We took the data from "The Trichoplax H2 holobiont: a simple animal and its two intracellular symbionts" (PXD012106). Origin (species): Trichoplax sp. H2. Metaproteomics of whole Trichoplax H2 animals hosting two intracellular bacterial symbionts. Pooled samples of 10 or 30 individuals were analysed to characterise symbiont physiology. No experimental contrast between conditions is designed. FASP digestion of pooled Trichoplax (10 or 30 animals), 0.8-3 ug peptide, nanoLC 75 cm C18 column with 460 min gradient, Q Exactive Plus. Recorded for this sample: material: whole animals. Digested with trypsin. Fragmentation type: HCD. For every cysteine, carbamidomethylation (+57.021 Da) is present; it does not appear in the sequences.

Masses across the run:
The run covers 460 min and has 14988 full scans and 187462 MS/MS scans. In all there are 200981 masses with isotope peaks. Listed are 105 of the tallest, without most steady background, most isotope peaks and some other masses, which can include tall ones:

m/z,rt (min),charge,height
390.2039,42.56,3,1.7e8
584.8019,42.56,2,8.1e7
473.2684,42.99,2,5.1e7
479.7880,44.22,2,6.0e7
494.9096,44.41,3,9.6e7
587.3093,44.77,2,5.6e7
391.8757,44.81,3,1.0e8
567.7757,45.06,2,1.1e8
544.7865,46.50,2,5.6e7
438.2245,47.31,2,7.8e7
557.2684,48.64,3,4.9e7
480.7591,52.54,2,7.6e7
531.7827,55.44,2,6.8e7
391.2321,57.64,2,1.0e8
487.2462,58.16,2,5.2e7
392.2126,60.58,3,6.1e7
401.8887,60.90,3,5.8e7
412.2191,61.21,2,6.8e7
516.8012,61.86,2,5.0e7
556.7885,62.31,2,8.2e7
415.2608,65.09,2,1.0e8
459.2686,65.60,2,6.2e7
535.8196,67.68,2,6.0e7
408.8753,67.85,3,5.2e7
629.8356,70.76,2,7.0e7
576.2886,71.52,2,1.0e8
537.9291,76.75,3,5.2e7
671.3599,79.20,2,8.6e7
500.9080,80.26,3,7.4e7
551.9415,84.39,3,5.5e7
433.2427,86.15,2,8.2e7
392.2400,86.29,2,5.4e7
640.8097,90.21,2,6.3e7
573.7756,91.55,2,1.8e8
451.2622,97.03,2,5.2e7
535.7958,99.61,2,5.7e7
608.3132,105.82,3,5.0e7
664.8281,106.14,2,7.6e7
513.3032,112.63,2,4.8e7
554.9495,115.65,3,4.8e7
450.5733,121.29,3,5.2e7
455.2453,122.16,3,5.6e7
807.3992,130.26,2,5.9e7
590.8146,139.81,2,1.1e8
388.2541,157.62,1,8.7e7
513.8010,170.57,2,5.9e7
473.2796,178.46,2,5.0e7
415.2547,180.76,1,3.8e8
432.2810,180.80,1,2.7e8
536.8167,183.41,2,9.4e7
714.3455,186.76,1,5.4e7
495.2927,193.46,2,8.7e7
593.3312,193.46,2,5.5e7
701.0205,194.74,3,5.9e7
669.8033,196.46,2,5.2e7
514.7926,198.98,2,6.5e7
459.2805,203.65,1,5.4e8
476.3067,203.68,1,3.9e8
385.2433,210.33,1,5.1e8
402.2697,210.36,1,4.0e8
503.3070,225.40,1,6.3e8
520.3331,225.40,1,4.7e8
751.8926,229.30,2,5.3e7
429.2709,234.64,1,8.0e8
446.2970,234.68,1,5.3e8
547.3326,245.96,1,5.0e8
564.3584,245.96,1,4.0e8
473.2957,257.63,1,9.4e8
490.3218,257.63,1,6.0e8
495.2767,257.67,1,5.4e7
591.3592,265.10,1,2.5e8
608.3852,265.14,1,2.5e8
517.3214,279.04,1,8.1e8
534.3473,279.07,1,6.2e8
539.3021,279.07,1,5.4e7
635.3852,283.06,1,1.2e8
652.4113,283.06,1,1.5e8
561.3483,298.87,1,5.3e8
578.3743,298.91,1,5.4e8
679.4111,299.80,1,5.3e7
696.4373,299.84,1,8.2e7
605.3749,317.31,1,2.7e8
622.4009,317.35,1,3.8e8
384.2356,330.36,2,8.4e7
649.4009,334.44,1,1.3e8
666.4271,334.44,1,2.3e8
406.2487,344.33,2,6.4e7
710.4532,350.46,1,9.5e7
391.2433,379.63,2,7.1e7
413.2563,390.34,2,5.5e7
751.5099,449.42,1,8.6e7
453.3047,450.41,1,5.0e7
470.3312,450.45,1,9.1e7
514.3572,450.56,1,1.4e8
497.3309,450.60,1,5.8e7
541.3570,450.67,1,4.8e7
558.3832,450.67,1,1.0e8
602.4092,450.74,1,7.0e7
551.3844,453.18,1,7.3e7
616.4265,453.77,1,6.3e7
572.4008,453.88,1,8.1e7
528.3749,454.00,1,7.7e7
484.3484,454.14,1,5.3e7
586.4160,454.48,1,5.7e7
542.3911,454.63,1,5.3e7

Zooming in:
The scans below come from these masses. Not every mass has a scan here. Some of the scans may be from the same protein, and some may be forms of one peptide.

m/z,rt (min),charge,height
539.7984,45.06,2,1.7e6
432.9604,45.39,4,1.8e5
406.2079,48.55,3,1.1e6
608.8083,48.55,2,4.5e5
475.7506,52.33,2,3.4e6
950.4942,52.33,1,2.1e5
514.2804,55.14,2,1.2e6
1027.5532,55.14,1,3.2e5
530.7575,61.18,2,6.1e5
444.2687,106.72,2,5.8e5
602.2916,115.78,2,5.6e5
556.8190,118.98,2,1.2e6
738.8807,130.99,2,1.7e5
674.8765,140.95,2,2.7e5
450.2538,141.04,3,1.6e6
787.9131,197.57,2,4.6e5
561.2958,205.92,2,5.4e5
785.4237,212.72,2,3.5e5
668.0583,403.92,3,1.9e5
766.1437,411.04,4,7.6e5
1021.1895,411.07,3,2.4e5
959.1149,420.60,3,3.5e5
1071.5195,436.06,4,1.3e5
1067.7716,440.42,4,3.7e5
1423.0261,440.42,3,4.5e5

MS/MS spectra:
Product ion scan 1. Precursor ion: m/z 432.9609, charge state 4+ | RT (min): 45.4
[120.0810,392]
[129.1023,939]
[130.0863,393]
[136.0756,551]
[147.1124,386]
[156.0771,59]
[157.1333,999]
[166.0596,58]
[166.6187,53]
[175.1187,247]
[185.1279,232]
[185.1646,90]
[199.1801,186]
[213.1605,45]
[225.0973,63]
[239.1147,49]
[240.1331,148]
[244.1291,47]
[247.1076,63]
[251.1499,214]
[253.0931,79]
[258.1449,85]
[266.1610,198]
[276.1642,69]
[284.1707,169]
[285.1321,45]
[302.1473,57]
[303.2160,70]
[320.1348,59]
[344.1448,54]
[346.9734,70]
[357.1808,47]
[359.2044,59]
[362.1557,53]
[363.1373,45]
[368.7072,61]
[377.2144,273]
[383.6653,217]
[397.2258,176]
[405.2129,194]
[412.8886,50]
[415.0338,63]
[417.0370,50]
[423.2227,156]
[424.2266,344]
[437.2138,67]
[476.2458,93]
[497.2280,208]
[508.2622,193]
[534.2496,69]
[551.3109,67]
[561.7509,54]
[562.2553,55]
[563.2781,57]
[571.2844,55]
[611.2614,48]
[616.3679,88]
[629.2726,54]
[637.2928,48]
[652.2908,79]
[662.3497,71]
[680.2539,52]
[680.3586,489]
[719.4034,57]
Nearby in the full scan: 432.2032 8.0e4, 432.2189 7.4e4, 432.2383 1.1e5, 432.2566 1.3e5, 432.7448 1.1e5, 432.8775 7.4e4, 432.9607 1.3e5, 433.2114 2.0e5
Annotation: 120.08: imm. F | 129.10: y(1)-H2O | 130.09: y(1)-NH3 | 147.11: y(1) | 225.10: a(2) | 253.09: b(2) | 266.16: y(2)-H2O | 284.17: y(2) | 344.14: int(SHH-H2O) | 362.16: int(SHH) | 363.14: b(3)-H2O | 383.67: b(6)²⁺ | 497.23: b(8)²⁺ | 508.26: y(4) | 561.75: b(9)²⁺ | 562.26: b(9)²⁺+i | 611.26: b(5)-H2O | 629.27: b(5)
Potential peptides:
  HDQFTHLNEVSHHK, 99%
From: beta-N-acetylhexosaminidase (TRIADDRAFT_2986, B3RWE7, Trichoplax adhaerens)

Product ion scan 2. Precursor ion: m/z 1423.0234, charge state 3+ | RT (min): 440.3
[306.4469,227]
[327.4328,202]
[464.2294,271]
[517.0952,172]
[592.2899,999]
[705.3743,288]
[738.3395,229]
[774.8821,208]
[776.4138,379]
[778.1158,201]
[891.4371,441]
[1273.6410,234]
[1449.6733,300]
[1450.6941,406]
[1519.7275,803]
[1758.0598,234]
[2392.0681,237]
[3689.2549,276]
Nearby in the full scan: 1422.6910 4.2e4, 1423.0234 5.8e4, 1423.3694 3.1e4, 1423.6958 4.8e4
Annotation: 464.23: y(3) | 592.29: y(4) | 705.37: y(5) | 776.41: y(6) | 891.44: y(7) | 1450.69: b(13) | 1519.73: y(13)
Potential peptides:
  LGDNDATLFDQLFPQLVTELTEDGLANDQTVDAIQWMK with an M+2 precursor, 40%
  LGDNDATLFDQLFPQLVTELTEDGLAN(deam)DQTVDAIQWMK with an M+1 precursor, 10%
From: Farnesyl pyrophosphate synthase (TRIADDRAFT_31406, B3S8W6, Trichoplax adhaerens), if the peptide is right

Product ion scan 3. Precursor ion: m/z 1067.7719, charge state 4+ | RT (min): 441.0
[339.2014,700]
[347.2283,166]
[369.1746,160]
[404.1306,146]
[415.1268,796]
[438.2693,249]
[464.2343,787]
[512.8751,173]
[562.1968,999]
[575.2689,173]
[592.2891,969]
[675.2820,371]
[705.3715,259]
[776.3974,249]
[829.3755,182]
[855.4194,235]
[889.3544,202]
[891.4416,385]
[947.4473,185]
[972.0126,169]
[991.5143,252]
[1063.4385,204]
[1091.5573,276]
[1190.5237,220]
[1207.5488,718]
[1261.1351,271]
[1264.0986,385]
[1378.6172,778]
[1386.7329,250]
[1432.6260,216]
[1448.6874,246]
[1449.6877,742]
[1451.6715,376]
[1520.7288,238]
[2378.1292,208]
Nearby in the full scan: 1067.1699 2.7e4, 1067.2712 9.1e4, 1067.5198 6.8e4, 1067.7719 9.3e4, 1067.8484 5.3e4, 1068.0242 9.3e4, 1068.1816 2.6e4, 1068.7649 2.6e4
Annotation: 339.20: int(PQL) | 438.27: int(PQLV) | 464.23: y(3) | 575.27: y(4)-NH3 | 592.29: y(4) | 705.37: y(5) | 776.40: y(6) | 891.44: y(7) | 947.45: b(9) | 1091.56: y(9) | 1190.52: b(11) | 1448.69: y(12) | 1449.69: y(12)+i | 2378.13: y(21)
Potential peptides:
  LGDNDATLFDQLFPQLVTELTEDGLANDQTVDAIQWMK with an M+3 precursor, 65%
  LGDNDATLFDQLFPQLVTELTEDGLAN(deam)DQTVDAIQWMK with an M+2 precursor, 15%
  LGDNDATLFDQLFPQLVTELTEDGLANDQ(deam)TVDAIQWMK with an M+2 precursor, 5%
From: Farnesyl pyrophosphate synthase (TRIADDRAFT_31406, B3S8W6, Trichoplax adhaerens)

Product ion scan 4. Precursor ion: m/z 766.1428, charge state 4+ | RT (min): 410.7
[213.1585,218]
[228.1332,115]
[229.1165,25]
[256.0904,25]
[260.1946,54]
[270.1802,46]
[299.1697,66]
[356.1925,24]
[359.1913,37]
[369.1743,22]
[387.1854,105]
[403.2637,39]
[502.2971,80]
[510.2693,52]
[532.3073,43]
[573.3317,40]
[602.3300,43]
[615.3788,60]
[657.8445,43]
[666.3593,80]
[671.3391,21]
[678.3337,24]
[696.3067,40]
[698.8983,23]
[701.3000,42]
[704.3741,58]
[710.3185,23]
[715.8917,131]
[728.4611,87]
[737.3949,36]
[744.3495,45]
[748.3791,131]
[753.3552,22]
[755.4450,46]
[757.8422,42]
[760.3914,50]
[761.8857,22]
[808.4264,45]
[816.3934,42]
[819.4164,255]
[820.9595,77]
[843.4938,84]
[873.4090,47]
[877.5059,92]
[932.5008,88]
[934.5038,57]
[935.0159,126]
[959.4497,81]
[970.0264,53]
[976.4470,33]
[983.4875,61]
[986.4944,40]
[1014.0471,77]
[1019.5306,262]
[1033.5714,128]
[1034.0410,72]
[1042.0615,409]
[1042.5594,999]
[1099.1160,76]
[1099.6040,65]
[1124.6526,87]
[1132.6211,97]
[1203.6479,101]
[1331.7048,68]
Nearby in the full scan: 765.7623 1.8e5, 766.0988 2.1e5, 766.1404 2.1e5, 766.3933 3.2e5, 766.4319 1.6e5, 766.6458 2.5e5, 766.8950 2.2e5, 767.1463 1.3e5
Annotation: 299.17: int(VQA) | 359.19: a(4) | 369.17: b(4)-H2O | 387.19: b(4) | 403.26: y(3) | 510.27: y(9)²⁺ | 532.31: y(4) | 602.33: y(11)²⁺ | 657.84: y(12)-NH3²⁺ | 666.36: y(12)²⁺ | 701.30: b(12)-H2O²⁺ | 715.89: y(13)²⁺ | 748.38: y(6) | 757.84: b(13)-H2O²⁺ | 761.89: precursor-NH3⁴⁺ | 816.39: b(14)²⁺ | 819.42: y(7) | 932.50: y(8) | 983.49: y(26)³⁺ | 1019.53: y(9) | 1132.62: y(10) | 1203.65: y(11) | 1331.70: y(12)
Potential peptides:
  IGTDIEDNKCSWLVVQALSIASEEQKK, 99%
From: Farnesyl pyrophosphate synthase (TRIADDRAFT_31406, B3S8W6, Trichoplax adhaerens)

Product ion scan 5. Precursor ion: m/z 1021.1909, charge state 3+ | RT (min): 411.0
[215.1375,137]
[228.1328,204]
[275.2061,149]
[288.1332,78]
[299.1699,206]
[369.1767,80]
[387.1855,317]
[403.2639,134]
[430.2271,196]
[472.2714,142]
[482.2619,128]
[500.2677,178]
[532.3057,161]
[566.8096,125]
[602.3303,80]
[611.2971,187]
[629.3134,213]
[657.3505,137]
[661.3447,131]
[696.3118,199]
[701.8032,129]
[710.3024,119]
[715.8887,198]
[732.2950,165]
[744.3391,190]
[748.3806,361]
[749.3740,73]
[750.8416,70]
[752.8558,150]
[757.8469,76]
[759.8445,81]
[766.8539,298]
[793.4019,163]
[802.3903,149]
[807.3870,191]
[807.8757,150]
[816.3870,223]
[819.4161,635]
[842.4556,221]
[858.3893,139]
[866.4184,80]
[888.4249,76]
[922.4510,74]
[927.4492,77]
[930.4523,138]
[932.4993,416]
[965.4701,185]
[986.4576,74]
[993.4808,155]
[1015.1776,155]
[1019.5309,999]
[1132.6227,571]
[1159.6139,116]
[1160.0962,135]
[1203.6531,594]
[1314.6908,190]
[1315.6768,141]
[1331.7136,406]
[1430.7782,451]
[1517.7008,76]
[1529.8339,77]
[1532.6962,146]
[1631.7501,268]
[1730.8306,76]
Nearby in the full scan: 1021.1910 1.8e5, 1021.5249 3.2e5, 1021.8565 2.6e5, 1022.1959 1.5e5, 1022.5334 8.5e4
Same neutral mass as scan 4, at another charge and at about the same time. Recurring here: that scan's y(7), y(8), y(9), y(10), y(11), y(11)²⁺, y(12) and y(13)²⁺.
Annotation: 228.13: int(VQ) | 275.21: y(2) | 299.17: int(VQA) | 369.18: b(4)-H2O | 387.19: b(4) | 403.26: y(3) | 472.27: a(5) | 482.26: b(5)-H2O | 500.27: b(5) | 532.31: y(4) | 566.81: y(10)²⁺ | 602.33: y(11)²⁺ | 611.30: b(6)-H2O | 629.31: b(6) | 657.35: y(12)-H2O²⁺ | 661.34: y(5) | 701.80: b(12)-NH3²⁺ | 710.30: b(12)²⁺ | 715.89: y(13)²⁺ | 744.34: b(7) | 748.38: y(6) | 757.85: b(13)-H2O²⁺ | 766.85: b(13)²⁺ | 802.39: y(7)-NH3 | 807.39: b(14)-H2O²⁺ | 807.88: b(14)-NH3²⁺ | 816.39: b(14)²⁺ | 819.42: y(7) | 858.39: b(8) | 932.50: y(8) | 965.47: b(17)²⁺ | 1015.18: precursor-H2O³⁺ | 1019.53: y(9) | 1132.62: y(10) | 1159.61: y(20)²⁺ | 1203.65: y(11) | 1314.69: y(12)-NH3 | 1331.71: y(12) | 1430.78: y(13) | 1529.83: y(14) | 1532.70: b(13) | 1631.75: b(14) | 1730.83: b(15)
Potential peptides:
  IGTDIEDNKCSWLVVQALSIASEEQKK, 99%
From: Farnesyl pyrophosphate synthase (TRIADDRAFT_31406, B3S8W6, Trichoplax adhaerens)

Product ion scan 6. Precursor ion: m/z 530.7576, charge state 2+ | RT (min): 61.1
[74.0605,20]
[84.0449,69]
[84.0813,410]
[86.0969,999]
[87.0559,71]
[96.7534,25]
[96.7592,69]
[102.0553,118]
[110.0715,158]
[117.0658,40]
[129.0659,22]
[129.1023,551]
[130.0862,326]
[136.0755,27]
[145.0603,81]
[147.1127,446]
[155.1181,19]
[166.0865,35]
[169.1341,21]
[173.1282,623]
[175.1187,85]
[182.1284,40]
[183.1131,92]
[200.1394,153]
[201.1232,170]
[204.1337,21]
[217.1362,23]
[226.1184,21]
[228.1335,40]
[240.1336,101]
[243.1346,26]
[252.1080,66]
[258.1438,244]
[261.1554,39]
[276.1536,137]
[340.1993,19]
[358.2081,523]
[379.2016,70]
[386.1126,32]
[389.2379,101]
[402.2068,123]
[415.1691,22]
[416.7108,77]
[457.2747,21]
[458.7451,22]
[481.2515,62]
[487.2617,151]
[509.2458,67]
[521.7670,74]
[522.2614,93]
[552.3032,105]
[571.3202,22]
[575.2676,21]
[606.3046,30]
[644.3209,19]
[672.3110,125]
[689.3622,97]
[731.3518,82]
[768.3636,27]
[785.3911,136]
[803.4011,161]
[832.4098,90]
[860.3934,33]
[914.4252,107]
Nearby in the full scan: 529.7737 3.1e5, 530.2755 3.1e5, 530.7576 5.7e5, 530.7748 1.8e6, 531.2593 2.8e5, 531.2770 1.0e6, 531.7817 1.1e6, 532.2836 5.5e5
Annotation: 84.04: imm. E-H2O | 84.08: imm. K-NH3 | 86.10: imm. L/I | 87.06: imm. N | 102.06: imm. E | 129.10: y(1)-H2O | 130.09: y(1)-NH3 | 147.11: y(1) | 173.13: a(2) | 183.11: b(2)-H2O | 201.12: b(2) | 204.13: y(2) | 243.13: int(LE) | 261.16: y(3) | 340.20: y(4)-H2O | 358.21: y(4) | 457.27: y(5) | 571.32: y(6) | 731.35: y(7) | 860.39: y(8)
Potential peptides:
  SLECNVPGGK, 99%
From: Farnesyl pyrophosphate synthase (TRIADDRAFT_31406, B3S8W6, Trichoplax adhaerens)
Likely also present: SGLNHYLEK/2 at m/z 530.77, with 145.06: b(2) | 258.14: b(3) | 276.15: y(2) | 389.24: y(3) | 509.25: b(5) | 552.30: y(4) | 672.31: b(6) | 689.36: y(5) | 785.39: b(7) | 803.40: y(6)

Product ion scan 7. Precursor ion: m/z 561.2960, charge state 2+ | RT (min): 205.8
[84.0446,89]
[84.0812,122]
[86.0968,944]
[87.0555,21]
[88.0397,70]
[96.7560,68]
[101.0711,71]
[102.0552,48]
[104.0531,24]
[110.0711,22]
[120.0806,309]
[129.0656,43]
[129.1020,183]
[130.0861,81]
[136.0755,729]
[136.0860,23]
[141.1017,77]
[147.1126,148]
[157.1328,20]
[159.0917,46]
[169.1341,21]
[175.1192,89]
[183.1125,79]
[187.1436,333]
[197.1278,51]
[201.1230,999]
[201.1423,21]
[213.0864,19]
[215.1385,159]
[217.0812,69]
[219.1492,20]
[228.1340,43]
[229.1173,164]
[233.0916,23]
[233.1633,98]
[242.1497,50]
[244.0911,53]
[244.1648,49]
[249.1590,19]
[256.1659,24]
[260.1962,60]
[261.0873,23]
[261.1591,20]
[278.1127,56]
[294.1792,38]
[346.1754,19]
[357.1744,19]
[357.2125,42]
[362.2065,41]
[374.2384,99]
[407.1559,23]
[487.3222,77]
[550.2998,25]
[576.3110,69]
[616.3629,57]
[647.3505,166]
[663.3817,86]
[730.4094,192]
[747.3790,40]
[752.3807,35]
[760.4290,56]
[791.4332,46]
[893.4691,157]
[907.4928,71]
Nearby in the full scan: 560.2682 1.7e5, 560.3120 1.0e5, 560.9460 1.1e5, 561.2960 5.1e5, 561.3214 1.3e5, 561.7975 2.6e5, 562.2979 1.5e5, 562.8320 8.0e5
Annotation: 84.04: imm. E-H2O | 84.08: imm. K-NH3 | 86.10: imm. L/I | 87.06: imm. N | 88.04: a(1) | 102.06: imm. E | 129.10: y(1)-H2O | 130.09: y(1)-NH3 | 136.08: imm. Y | 147.11: y(1) | 201.12: a(2) | 228.13: int(LN) | 229.12: b(2) | 244.09: int(NE) | 244.16: y(4)²⁺ | 260.20: y(2) | 278.11: int(YN) | 357.17: int(NEL) | 357.21: y(3)-NH3 | 374.24: y(3) | 407.16: int(YNE) | 487.32: y(4) | 616.36: y(5) | 730.41: y(6) | 893.47: y(7)
Potential peptides:
  DLYNELNLK, 99%
From: Farnesyl pyrophosphate synthase (TRIADDRAFT_31406, B3S8W6, Trichoplax adhaerens)

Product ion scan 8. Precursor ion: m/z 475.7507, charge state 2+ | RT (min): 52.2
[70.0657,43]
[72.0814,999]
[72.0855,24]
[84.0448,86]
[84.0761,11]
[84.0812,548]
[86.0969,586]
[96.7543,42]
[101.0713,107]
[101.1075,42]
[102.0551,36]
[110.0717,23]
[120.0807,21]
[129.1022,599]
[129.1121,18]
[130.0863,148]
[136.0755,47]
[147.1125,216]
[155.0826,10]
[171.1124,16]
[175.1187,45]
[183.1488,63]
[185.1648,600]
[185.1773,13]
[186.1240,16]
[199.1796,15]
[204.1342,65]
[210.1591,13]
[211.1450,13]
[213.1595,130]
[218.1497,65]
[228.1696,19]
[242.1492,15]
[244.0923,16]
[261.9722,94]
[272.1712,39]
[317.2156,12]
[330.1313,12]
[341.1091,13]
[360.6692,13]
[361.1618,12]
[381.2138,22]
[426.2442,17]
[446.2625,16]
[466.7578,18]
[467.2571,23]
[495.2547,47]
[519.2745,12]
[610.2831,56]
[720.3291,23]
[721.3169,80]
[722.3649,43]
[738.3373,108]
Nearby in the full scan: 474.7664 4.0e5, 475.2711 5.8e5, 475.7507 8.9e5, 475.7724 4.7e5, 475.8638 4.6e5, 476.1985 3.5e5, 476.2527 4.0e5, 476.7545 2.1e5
Annotation: 72.08: imm. V | 84.04: imm. Q-NH3 | 84.08: imm. K-NH3 | 86.10: imm. L/I | 101.07: imm. Q | 101.11: imm. K | 129.10: y(1)-H2O | 130.09: y(1)-NH3 | 136.08: imm. Y | 147.11: y(1) | 185.16: a(2) | 213.16: b(2) | 218.15: y(2) | 242.15: int(LQ) | 244.09: int(QD) | 360.67: y(6)-H2O²⁺ | 361.16: y(6)-NH3²⁺ | 381.21: y(3) | 495.25: y(4) | 610.28: y(5) | 720.33: y(6)-H2O | 721.32: y(6)-NH3 | 738.34: y(6)
Potential peptides:
  VLQDNYAK, 99%
From: Farnesyl pyrophosphate synthase (TRIADDRAFT_31406, B3S8W6, Trichoplax adhaerens)

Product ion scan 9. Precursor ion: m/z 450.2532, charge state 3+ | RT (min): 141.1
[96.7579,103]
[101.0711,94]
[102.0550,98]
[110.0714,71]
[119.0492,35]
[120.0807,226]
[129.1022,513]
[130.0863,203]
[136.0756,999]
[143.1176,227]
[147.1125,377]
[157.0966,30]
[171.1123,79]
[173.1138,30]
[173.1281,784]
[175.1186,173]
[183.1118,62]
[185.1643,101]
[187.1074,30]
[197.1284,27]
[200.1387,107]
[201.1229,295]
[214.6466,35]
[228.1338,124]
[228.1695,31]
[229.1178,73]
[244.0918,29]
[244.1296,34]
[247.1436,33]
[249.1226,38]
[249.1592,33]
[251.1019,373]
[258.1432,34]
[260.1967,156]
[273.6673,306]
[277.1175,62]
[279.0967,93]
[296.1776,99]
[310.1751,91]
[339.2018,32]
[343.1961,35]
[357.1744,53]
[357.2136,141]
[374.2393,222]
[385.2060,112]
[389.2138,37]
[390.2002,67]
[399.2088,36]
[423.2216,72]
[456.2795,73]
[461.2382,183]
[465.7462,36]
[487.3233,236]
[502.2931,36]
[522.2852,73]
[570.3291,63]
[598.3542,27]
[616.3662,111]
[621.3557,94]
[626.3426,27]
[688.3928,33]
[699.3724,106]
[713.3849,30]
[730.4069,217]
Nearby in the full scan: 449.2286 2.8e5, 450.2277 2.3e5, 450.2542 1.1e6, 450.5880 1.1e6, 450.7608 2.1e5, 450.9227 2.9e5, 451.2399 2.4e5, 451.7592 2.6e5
Relative to scan 7, the neutral mass is about 227.16 Da heavier. Recurring here: scan 7's y(1), y(2), y(3), y(4), y(5) and y(6). Shifted by that mass: scan 7's b(2) to 456.28 (b(4) here).
Annotation: 102.06: imm. E | 129.10: y(1)-H2O | 130.09: y(1)-NH3 | 136.08: imm. Y | 147.11: y(1) | 228.17: b(2) | 260.20: y(2) | 310.18: b(5)²⁺ | 343.20: b(3) | 357.17: int(NEL) | 357.21: y(3)-NH3 | 374.24: y(3) | 456.28: b(4) | 487.32: y(4) | 598.35: y(5)-H2O | 616.37: y(5) | 713.38: y(6)-NH3 | 730.41: y(6)
Potential peptides:
  VKDLYNELNLK, 99%
From: Farnesyl pyrophosphate synthase (TRIADDRAFT_31406, B3S8W6, Trichoplax adhaerens)

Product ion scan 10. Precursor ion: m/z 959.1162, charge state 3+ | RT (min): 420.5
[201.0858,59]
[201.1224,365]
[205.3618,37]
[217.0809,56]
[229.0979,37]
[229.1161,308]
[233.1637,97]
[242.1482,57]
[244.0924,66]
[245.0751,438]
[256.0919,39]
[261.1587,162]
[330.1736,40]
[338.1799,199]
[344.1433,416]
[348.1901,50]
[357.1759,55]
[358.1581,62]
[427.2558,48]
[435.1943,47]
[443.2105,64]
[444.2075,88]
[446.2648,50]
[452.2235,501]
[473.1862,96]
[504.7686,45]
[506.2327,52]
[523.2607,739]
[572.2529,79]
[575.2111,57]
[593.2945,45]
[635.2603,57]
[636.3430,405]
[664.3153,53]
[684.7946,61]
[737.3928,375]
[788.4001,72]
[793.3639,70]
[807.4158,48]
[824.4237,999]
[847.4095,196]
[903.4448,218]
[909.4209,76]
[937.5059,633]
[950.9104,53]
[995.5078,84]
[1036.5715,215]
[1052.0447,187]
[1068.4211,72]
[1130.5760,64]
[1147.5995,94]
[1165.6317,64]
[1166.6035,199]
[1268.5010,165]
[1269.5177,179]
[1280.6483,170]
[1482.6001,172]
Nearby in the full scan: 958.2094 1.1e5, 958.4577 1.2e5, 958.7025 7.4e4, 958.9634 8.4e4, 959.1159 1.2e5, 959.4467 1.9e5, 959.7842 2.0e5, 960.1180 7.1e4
Annotation: 201.09: int(AE) | 201.12: int(LS) | 217.08: int(ED-CO) | 229.12: int(EV) | 233.16: a(2) | 245.08: int(ED) | 261.16: b(2) | 338.18: y(2) | 344.14: int(EVD) | 348.19: b(3) | 358.16: int(IDE) | 435.19: y(3)-NH3 | 443.21: int(VDID) | 452.22: y(3) | 473.19: int(DIDE) | 506.23: y(4)-NH3 | 523.26: y(4) | 636.34: y(5) | 737.39: y(6) | 793.36: b(7) | 824.42: y(7) | 937.51: y(8) | 1036.57: y(9) | 1068.42: b(9) | 1147.60: y(10)-H2O | 1268.50: b(11) | 1280.65: y(11) | 1482.60: b(13)
Potential peptides:
  FLSTSQEDCAEVDIDEVLSTIANYR, 99%
From: E3 ubiquitin-protein ligase (TRIADDRAFT_57299, B3RZ22, Trichoplax adhaerens)

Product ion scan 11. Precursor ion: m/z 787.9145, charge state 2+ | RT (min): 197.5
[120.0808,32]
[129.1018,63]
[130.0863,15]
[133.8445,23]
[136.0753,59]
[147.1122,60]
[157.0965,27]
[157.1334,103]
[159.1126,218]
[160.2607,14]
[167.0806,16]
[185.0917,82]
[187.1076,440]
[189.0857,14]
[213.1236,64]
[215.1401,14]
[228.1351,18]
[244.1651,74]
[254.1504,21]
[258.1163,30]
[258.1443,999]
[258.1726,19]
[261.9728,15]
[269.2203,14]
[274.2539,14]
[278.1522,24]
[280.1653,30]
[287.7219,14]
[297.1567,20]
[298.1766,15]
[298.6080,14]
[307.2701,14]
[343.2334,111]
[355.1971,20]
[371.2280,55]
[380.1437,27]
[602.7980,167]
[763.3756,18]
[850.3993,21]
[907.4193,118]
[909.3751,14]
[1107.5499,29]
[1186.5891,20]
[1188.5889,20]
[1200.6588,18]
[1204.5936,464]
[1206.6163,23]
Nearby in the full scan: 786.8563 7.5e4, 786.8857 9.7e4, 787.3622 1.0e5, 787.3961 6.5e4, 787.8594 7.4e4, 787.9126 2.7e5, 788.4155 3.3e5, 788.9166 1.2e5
Annotation: 120.08: imm. F | 129.10: y(1)-H2O | 130.09: y(1)-NH3 | 147.11: y(1) | 157.10: int(PS-CO) | 159.11: a(2) | 167.08: int(PS-H2O) | 185.09: int(PS) | 187.11: b(2) | 244.17: y(2) | 258.14: b(3) | 280.17: int(IPS-H2O) | 298.18: int(IPS) | 343.23: a(4) | 355.20: int(PSIG) | 371.23: b(4) | 602.80: y(12)²⁺ | 763.38: y(7) | 850.40: y(8) | 907.42: y(9) | 1107.55: y(11) | 1186.59: y(12)-H2O | 1204.59: y(12)
Potential peptides:
  SVAIPSIGSGSNNFPK, 99%
From: Macro domain-containing protein (TRIADDRAFT_50221, B3RVS6, Trichoplax adhaerens)

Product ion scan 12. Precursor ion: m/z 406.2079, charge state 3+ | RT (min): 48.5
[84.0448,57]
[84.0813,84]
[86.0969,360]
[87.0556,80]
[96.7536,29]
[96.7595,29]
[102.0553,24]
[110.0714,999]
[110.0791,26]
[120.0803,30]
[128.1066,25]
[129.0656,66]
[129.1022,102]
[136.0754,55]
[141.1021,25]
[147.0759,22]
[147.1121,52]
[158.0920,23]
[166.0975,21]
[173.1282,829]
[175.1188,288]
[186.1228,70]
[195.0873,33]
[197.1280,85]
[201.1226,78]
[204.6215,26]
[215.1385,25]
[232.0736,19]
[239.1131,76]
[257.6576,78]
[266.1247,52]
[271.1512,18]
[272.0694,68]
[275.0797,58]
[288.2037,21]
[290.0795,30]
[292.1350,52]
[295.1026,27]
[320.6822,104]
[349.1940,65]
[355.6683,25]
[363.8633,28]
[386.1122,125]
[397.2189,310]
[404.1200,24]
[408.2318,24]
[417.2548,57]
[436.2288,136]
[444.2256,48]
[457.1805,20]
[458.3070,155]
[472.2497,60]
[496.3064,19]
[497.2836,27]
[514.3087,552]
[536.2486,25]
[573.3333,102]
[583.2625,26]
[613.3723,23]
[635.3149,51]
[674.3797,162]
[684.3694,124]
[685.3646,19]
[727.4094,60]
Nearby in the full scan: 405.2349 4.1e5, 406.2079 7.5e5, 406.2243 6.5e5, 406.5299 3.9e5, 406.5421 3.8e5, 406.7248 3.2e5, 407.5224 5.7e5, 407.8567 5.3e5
Against scan 6, the neutral mass is about 156.10 Da heavier. Recurring here: that scan's b(2). Shifted by that mass: scan 6's y(3) to 417.25 (y(4) here), y(4) to 514.31 (y(5) here), y(5) to 613.37 (y(6) here), y(6) to 727.41 (y(7) here).
Annotation: 84.04: imm. E-H2O | 84.08: imm. K-NH3 | 86.10: imm. L/I | 87.06: imm. N | 102.06: imm. E | 158.09: y(1)-NH3 | 173.13: a(2) | 175.12: y(1) | 201.12: b(2) | 257.66: y(5)²⁺ | 386.11: int(ECN-H2O) | 404.12: int(ECN) | 417.25: y(4) | 444.23: y(8)²⁺ | 497.28: y(5)-NH3 | 514.31: y(5) | 613.37: y(6) | 727.41: y(7)
Potential peptides:
  SLECNVPGGKR, 99%
From: Farnesyl pyrophosphate synthase (TRIADDRAFT_31406, B3S8W6, Trichoplax adhaerens)

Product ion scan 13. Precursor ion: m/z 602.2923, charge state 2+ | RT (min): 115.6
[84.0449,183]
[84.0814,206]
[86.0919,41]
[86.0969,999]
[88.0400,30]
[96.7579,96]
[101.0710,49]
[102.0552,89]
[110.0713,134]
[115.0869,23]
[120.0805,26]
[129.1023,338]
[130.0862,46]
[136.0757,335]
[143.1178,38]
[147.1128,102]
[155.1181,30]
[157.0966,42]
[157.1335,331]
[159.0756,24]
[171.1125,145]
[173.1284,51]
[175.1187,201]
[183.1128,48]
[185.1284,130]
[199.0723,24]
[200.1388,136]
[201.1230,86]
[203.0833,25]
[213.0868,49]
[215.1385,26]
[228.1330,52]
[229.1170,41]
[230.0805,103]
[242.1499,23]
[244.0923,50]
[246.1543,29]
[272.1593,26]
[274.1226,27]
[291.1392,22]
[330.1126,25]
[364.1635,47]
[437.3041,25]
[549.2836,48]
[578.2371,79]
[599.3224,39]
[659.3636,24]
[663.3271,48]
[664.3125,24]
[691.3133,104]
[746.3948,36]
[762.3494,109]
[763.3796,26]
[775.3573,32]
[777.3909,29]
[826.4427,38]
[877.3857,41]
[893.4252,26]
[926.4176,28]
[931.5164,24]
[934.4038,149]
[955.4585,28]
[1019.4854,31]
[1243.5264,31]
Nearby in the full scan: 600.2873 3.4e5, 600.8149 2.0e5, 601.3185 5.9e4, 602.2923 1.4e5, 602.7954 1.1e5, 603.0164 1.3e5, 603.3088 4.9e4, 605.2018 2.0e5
Annotation: 84.04: imm. E-H2O | 86.10: imm. L/I | 88.04: imm. D | 102.06: imm. E | 143.12: a(2) | 171.11: b(2) | 175.12: y(1) | 244.09: int(GDA) | 578.24: y(4) | 691.31: y(5) | 762.35: y(6) | 877.39: y(7) | 934.40: y(8)
Potential peptides:
  IGVGDAIECNR, 99%
From: E3 ubiquitin-protein ligase (TRIADDRAFT_57299, B3RZ22, Trichoplax adhaerens)

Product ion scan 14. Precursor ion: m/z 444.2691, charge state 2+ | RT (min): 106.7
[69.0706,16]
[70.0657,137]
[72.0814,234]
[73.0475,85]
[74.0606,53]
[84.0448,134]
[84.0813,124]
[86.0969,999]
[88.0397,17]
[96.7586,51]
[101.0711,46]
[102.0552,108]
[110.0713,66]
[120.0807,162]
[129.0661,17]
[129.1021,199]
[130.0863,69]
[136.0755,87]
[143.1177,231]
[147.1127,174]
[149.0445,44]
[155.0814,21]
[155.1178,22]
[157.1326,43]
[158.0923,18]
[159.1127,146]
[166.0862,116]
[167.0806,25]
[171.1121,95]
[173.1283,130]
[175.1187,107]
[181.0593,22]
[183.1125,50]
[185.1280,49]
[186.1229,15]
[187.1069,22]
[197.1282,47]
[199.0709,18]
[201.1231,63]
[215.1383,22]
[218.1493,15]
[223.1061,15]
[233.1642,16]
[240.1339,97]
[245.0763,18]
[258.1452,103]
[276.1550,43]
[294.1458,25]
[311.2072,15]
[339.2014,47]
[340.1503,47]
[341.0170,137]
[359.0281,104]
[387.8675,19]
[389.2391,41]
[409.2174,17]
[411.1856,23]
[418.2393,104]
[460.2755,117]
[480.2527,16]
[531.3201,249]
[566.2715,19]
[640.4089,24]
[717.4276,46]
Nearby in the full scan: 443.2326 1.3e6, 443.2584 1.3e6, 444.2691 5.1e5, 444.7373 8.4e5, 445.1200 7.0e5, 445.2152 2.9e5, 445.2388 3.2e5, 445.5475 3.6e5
Annotation: 72.08: imm. V | 74.06: imm. T | 86.10: imm. L/I | 143.12: a(2) | 157.13: int(IA-CO) | 158.09: y(1)-NH3 | 159.11: int(SV-CO) | 171.11: b(2) | 173.13: int(LS-CO) | 175.12: y(1) | 183.11: int(LS-H2O) | 185.13: int(IA) | 187.11: int(SV) | 201.12: int(LS) | 240.13: b(3)-H2O | 258.15: b(3) | 339.20: b(4)-H2O | 418.24: y(4) | 531.32: y(5) | 717.43: y(7)
Potential peptides:
  GLSVIATAR, 98%
From: Farnesyl pyrophosphate synthase (TRIADDRAFT_31406, B3S8W6, Trichoplax adhaerens)

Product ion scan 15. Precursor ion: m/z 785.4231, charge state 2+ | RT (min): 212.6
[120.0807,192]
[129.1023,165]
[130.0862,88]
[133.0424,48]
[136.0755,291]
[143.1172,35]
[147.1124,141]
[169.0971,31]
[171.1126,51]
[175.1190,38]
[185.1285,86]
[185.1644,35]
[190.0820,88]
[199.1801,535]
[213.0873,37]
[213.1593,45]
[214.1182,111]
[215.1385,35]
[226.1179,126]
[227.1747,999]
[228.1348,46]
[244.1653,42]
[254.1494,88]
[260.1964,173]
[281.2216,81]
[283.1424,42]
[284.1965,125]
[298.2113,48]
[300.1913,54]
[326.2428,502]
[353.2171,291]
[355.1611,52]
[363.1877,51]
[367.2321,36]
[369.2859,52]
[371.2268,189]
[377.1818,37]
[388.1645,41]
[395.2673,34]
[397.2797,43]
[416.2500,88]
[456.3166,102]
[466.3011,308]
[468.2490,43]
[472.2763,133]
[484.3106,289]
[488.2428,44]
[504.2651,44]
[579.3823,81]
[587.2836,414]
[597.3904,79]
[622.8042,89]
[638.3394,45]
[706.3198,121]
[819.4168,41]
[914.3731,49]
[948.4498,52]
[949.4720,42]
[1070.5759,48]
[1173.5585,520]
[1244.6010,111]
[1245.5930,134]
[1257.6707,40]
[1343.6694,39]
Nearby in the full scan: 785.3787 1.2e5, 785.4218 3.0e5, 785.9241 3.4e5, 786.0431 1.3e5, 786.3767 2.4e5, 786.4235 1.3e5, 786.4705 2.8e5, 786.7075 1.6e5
Annotation: 129.10: y(1)-H2O | 130.09: y(1)-NH3 | 143.12: int(VA-CO) | 147.11: y(1) | 169.10: int(AP) | 171.11: int(VA) | 185.16: int(LV-CO) | 199.18: a(2) | 213.16: int(LV) | 226.12: int(PQ) | 227.17: b(2) | 260.20: y(2) | 284.20: int(LVA) | 326.24: b(3) | 355.16: int(PQE) | 369.29: a(4) | 397.28: b(4) | 504.27: y(4) | 587.28: y(10)²⁺ | 622.80: y(11)²⁺ | 706.32: y(6) | 948.45: y(8) | 1173.56: y(10) | 1244.60: y(11) | 1343.67: y(12)
Potential peptides:
  LLVAPQELSDEDIK, 99%
From: Farnesyl pyrophosphate synthase (TRIADDRAFT_31406, B3S8W6, Trichoplax adhaerens)

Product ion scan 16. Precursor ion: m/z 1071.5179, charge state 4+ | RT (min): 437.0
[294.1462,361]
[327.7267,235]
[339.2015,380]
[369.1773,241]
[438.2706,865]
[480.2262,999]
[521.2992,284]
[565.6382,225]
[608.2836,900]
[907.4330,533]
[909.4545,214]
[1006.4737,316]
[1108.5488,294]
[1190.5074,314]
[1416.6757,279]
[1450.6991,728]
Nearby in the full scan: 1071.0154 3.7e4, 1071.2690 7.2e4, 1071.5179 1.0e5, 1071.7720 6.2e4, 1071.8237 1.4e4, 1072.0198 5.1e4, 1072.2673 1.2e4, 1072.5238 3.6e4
Annotation: 294.15: y(2) | 339.20: int(PQL) | 438.27: int(PQLV) | 480.23: y(3) | 608.28: y(4) | 907.43: y(7)
Potential peptides:
  LGDNDATLFDQLFPQLVTELTEDGLANDQTVDAIQWM(ox)K with an M+2 precursor, 20%
  LGDNDATLFDQLFPQLVTELTEDGLAN(deam)DQTVDAIQWM(ox)K with an M+1 precursor, 20%
  LGDNDATLFDQLFPQLVTELTEDGLANDQ(deam)TVDAIQWM(ox)K with an M+1 precursor, 10%
  LGDNDATLFDQLFPQ(deam)LVTELTEDGLANDQTVDAIQWM(ox)K with an M+1 precursor, 5%
From: Farnesyl pyrophosphate synthase (TRIADDRAFT_31406, B3S8W6, Trichoplax adhaerens), if the peptide is right

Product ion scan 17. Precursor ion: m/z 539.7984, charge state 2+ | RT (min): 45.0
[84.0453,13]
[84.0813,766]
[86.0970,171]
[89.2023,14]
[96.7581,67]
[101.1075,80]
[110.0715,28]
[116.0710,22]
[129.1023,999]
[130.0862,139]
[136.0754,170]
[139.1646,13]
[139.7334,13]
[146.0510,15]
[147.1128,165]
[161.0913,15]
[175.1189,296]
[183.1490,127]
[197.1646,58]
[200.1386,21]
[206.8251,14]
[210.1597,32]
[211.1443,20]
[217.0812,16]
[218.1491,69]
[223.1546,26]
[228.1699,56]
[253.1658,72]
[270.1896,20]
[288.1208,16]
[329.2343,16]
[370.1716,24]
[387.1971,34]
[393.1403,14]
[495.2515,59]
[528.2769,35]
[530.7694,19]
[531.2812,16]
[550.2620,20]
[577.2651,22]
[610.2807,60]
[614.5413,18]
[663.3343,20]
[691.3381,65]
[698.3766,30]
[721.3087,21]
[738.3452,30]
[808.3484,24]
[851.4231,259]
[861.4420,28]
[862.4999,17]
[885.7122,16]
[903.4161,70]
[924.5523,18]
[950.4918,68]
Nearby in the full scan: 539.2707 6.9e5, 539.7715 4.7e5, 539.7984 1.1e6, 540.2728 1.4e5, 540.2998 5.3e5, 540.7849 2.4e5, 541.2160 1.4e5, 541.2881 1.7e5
Against scan 8, the neutral mass is about 128.10 Da heavier. Recurring here: that scan's y(1), y(2), y(4), y(5) and y(6).
Annotation: 84.05: imm. Q-NH3 | 84.08: imm. K-NH3 | 86.10: imm. L/I | 101.11: a(1) | 129.10: y(1)-H2O | 130.09: y(1)-NH3 | 136.08: imm. Y | 147.11: y(1) | 200.14: y(2)-H2O | 210.16: b(2)-H2O | 211.14: b(2)-NH3 | 218.15: y(2) | 228.17: b(2) | 393.14: int(DNY) | 495.25: y(4) | 531.28: precursor-NH3²⁺ | 610.28: y(5) | 698.38: b(6) | 721.31: y(6)-NH3 | 738.35: y(6) | 851.42: y(7) | 861.44: b(7) | 950.49: y(8)
Potential peptides:
  KVLQDNYAK, 99%
From: Farnesyl pyrophosphate synthase (TRIADDRAFT_31406, B3S8W6, Trichoplax adhaerens)

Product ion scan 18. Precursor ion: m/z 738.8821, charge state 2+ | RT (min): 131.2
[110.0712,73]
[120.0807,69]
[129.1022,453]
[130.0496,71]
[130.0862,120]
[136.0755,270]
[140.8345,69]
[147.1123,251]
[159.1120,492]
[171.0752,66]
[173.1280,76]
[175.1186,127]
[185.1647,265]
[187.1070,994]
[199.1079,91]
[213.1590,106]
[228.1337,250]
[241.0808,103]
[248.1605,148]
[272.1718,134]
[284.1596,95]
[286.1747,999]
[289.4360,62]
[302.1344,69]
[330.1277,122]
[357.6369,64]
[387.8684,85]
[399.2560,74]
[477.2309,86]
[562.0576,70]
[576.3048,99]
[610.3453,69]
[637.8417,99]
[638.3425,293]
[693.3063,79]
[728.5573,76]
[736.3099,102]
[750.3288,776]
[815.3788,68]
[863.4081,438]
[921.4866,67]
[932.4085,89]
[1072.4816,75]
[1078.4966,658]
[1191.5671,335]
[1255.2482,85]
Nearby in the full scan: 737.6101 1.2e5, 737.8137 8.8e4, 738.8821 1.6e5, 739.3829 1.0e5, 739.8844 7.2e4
Annotation: 129.10: y(1)-H2O | 130.09: y(1)-NH3 | 147.11: y(1) | 159.11: a(2) | 185.16: int(VL-CO) | 187.11: b(2) | 213.16: int(VL) | 248.16: y(2) | 286.17: b(3) | 399.26: b(4) | 477.23: y(4) | 693.31: y(6) | 750.33: y(7) | 863.41: y(8) | 1078.50: y(10) | 1191.57: y(11)
Potential peptides:
  SVVLSQLGSENDTK, 99%
From: E3 ubiquitin-protein ligase (TRIADDRAFT_57299, B3RZ22, Trichoplax adhaerens)

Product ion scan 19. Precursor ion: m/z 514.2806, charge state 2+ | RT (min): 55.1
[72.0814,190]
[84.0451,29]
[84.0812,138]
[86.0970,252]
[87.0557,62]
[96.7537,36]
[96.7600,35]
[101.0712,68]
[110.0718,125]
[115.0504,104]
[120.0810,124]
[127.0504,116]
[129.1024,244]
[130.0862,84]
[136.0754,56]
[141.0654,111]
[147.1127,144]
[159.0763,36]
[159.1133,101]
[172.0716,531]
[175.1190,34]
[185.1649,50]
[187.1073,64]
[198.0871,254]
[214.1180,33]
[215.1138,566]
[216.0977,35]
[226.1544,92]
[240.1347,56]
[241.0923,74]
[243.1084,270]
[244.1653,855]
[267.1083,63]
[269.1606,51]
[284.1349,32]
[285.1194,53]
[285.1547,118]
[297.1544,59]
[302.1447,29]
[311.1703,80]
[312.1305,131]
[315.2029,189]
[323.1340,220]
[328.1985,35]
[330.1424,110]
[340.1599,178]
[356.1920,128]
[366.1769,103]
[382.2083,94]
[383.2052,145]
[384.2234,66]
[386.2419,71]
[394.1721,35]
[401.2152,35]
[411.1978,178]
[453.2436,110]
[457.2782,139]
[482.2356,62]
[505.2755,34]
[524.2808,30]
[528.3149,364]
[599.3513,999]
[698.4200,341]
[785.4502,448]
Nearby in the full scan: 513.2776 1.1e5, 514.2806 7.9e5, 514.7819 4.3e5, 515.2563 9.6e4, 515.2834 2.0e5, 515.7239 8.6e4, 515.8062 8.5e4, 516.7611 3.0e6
Annotation: 72.08: imm. V | 84.08: imm. K-NH3 | 87.06: a(2) | 115.05: b(2) | 129.10: y(1)-H2O | 130.09: y(1)-NH3 | 141.07: int(AS-H2O) | 147.11: y(1) | 159.08: int(AS) | 159.11: int(SV-CO) | 172.07: b(3) | 187.11: int(SV) | 198.09: int(GAS-H2O) | 214.12: int(AAA) | 215.11: a(4) | 216.10: int(GAS) | 226.15: y(2)-H2O | 240.13: int(AAP) | 243.11: b(4) | 244.17: y(2) | 285.15: int(AAAA) | 302.14: a(5) | 311.17: int(AAAP) | 312.13: b(5)-H2O | 315.20: y(3) | 330.14: b(5) | 384.22: y(9)-H2O²⁺ | 386.24: y(4) | 411.20: b(6)-H2O | 457.28: y(5) | 482.24: b(7)-H2O | 505.28: precursor-H2O²⁺ | 528.31: y(6) | 599.35: y(7) | 698.42: y(8) | 785.45: y(9)
Potential peptides:
  GGGASVAAAAAPK, 99%
From: Macro domain-containing protein (TRIADDRAFT_50221, B3RVS6, Trichoplax adhaerens)

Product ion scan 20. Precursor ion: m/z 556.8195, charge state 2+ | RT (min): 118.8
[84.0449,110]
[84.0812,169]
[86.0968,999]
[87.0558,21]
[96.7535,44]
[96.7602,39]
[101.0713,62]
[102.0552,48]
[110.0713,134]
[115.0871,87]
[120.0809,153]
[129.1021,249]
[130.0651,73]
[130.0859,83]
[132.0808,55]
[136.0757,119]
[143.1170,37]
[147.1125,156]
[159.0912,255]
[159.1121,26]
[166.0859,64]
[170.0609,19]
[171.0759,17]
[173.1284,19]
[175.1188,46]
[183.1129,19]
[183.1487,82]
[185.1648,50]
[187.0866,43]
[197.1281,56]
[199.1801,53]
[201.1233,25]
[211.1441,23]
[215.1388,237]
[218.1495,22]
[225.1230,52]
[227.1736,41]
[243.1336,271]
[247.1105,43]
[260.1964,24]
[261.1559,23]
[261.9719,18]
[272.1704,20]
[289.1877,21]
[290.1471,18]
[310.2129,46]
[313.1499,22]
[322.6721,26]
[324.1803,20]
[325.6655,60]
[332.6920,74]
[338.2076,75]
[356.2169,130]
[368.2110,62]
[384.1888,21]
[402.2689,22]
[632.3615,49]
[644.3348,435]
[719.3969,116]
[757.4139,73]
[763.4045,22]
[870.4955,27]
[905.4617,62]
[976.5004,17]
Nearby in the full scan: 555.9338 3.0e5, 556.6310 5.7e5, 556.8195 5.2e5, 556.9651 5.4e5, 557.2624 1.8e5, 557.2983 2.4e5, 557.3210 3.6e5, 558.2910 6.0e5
Annotation: 84.04: imm. E-H2O | 84.08: imm. K-NH3 | 86.10: imm. L/I | 87.06: imm. N | 101.07: imm. Q | 102.06: a(1) | 129.10: y(1)-H2O | 130.09: y(1)-NH3 | 147.11: y(1) | 183.15: int(IP-CO) | 199.18: int(LI-CO) | 211.14: int(IP) | 215.14: a(2) | 225.12: b(2)-H2O | 227.17: int(LI) | 243.13: b(2) | 261.16: y(2) | 313.15: int(PSQ) | 322.67: y(6)²⁺ | 338.21: b(3)-H2O | 356.22: b(3) | 384.19: int(PSQA) | 644.33: y(6) | 757.41: y(7) | 870.50: y(8)
Potential peptides:
  ELIIPSQANK, 99%
From: NADH-ubiquinone oxidoreductase chain 1 (nad1, Q1AGX4, Trichoplax adhaerens)
Likely also present: HKSEPLAWSTELAAK/3 at m/z 556.63, with 218.15: y(2) | 289.19: y(3) | 402.27: y(4) | 632.36: y(6) | 719.40: y(7) | 763.40: b(7)

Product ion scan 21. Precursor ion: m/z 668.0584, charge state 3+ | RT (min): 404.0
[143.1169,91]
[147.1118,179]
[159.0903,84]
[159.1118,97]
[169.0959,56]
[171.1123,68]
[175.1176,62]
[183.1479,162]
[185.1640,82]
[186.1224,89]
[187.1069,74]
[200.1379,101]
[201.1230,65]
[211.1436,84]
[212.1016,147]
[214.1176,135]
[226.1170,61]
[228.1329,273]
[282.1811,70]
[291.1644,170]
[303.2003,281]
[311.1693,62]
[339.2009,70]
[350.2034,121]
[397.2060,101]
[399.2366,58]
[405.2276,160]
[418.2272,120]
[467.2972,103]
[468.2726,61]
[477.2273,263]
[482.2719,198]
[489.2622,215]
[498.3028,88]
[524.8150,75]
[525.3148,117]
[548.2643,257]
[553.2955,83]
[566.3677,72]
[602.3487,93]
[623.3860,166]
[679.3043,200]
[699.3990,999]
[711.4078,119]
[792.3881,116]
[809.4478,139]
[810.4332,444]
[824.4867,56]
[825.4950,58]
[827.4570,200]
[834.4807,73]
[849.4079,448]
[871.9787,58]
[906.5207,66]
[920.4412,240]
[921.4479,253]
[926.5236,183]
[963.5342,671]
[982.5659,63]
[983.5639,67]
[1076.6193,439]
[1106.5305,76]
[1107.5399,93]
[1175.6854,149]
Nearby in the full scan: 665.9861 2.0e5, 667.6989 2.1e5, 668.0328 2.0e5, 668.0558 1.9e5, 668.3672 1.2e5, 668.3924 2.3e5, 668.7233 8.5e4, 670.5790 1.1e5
Annotation: 143.12: int(GL-CO) | 147.11: y(1) | 159.09: imm. W | 169.10: b(2)-NH3 | 171.11: int(GL) | 183.15: int(PI-CO) | 186.12: b(2) | 200.14: int(VQ-CO) | 211.14: int(PI) | 226.12: int(QP) | 228.13: int(VQ) | 282.18: int(PAI) | 303.20: y(3) | 339.20: int(QPI) | 350.20: y(7)²⁺ | 397.21: int(PIAD) | 405.23: y(8)-H2O²⁺ | 418.23: y(4) | 467.30: b(5) | 482.27: b(10)²⁺ | 489.26: y(5) | 553.30: int(PIADGV) | 566.37: b(6) | 602.35: y(6) | 623.39: b(7) | 699.40: y(7) | 809.45: y(8)-H2O | 810.43: y(8)-NH3 | 827.46: y(8) | 906.52: b(9) | 926.52: y(9) | 963.53: b(10) | 1076.62: b(11) | 1175.69: b(12)
Potential peptides:
  KGPAIVGPWGLVQPIADGVK, 90%
From: NADH-ubiquinone oxidoreductase chain 1 (nad1, Q1AGX4, Trichoplax adhaerens)
Likely also present: GKGGVVVNLASVAGLMAGEGSK/3 at m/z 667.70, with 291.16: y(3) | 477.23: y(5) | 498.30: b(6) | 548.26: y(6) | 679.30: y(7) | 711.41: b(8) | 792.39: y(8) | 849.41: y(9) | 920.44: y(10) | 982.57: b(11)

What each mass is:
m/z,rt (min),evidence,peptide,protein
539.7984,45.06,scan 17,KVLQDNYAK,Farnesyl pyrophosphate synthase (B3S8W6)
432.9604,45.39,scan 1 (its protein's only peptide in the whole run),HDQFTHLNEVSHHK,beta-N-acetylhexosaminidase (B3RWE7) (rests on one peptide)
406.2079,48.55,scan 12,SLECNVPGGKR,Farnesyl pyrophosphate synthase (B3S8W6)
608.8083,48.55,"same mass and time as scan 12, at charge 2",SLECNVPGGKR,Farnesyl pyrophosphate synthase (B3S8W6)
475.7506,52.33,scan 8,VLQDNYAK,Farnesyl pyrophosphate synthase (B3S8W6)
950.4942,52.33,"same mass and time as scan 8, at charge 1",VLQDNYAK,Farnesyl pyrophosphate synthase (B3S8W6)
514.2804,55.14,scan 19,GGGASVAAAAAPK,Macro domain-containing protein (B3RVS6)
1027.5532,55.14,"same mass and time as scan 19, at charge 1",GGGASVAAAAAPK,Macro domain-containing protein (B3RVS6)
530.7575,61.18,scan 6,SLECNVPGGK,Farnesyl pyrophosphate synthase (B3S8W6)
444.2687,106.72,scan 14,GLSVIATAR,Farnesyl pyrophosphate synthase (B3S8W6)
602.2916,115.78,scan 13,IGVGDAIECNR,E3 ubiquitin-protein ligase (B3RZ22)
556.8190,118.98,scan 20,ELIIPSQANK,nad1
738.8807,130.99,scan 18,SVVLSQLGSENDTK,E3 ubiquitin-protein ligase (B3RZ22)
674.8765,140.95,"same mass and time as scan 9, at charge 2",VKDLYNELNLK,Farnesyl pyrophosphate synthase (B3S8W6)
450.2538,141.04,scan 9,VKDLYNELNLK,Farnesyl pyrophosphate synthase (B3S8W6)
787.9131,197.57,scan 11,SVAIPSIGSGSNNFPK,Macro domain-containing protein (B3RVS6)
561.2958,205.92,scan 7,DLYNELNLK,Farnesyl pyrophosphate synthase (B3S8W6)
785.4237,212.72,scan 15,LLVAPQELSDEDIK,Farnesyl pyrophosphate synthase (B3S8W6)
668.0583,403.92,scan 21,KGPAIVGPWGLVQPIADGVK,nad1
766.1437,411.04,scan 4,IGTDIEDNKCSWLVVQALSIASEEQKK,Farnesyl pyrophosphate synthase (B3S8W6)
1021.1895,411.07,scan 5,IGTDIEDNKCSWLVVQALSIASEEQKK,Farnesyl pyrophosphate synthase (B3S8W6)
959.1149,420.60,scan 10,FLSTSQEDCAEVDIDEVLSTIANYR,E3 ubiquitin-protein ligase (B3RZ22)
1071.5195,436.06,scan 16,LGDNDATLFDQLFPQLVTELTEDGLANDQTVDAIQWM(ox)K with an M+2 precursor (only a guess),"Farnesyl pyrophosphate synthase (B3S8W6), if the peptide is right"
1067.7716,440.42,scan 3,LGDNDATLFDQLFPQLVTELTEDGLANDQTVDAIQWMK with an M+3 precursor (uncertain),Farnesyl pyrophosphate synthase (B3S8W6)
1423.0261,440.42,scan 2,LGDNDATLFDQLFPQLVTELTEDGLANDQTVDAIQWMK with an M+2 precursor (only a guess),"Farnesyl pyrophosphate synthase (B3S8W6), if the peptide is right"

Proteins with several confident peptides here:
- Scans 3, 4, 5, 6, 7, 8, 9, 12, 14, 15 and 17: 10 peptides of Farnesyl pyrophosphate synthase (TRIADDRAFT_31406, B3S8W6, Trichoplax adhaerens). These scans cover residues 9-46, 48-58, 61-83, 257-291 and 300-310 of its 352 residues. Scans 2 and 16 may belong here too.
- Scans 10, 13 and 18: 3 peptides of E3 ubiquitin-protein ligase (TRIADDRAFT_57299, B3RZ22, Trichoplax adhaerens). These scans cover residues 152-162, 588-612 and 907-920 of its 1445 residues.
- Scans 11 and 19: 2 peptides of Macro domain-containing protein (TRIADDRAFT_50221, B3RVS6, Trichoplax adhaerens). These scans cover residues 120-132 and 289-304 of its 354 residues.
- Scans 20 and 21: 2 peptides of NADH-ubiquinone oxidoreductase chain 1 (nad1, Q1AGX4, Trichoplax adhaerens). These scans cover residues 42-61 and 66-75 of its 343 residues.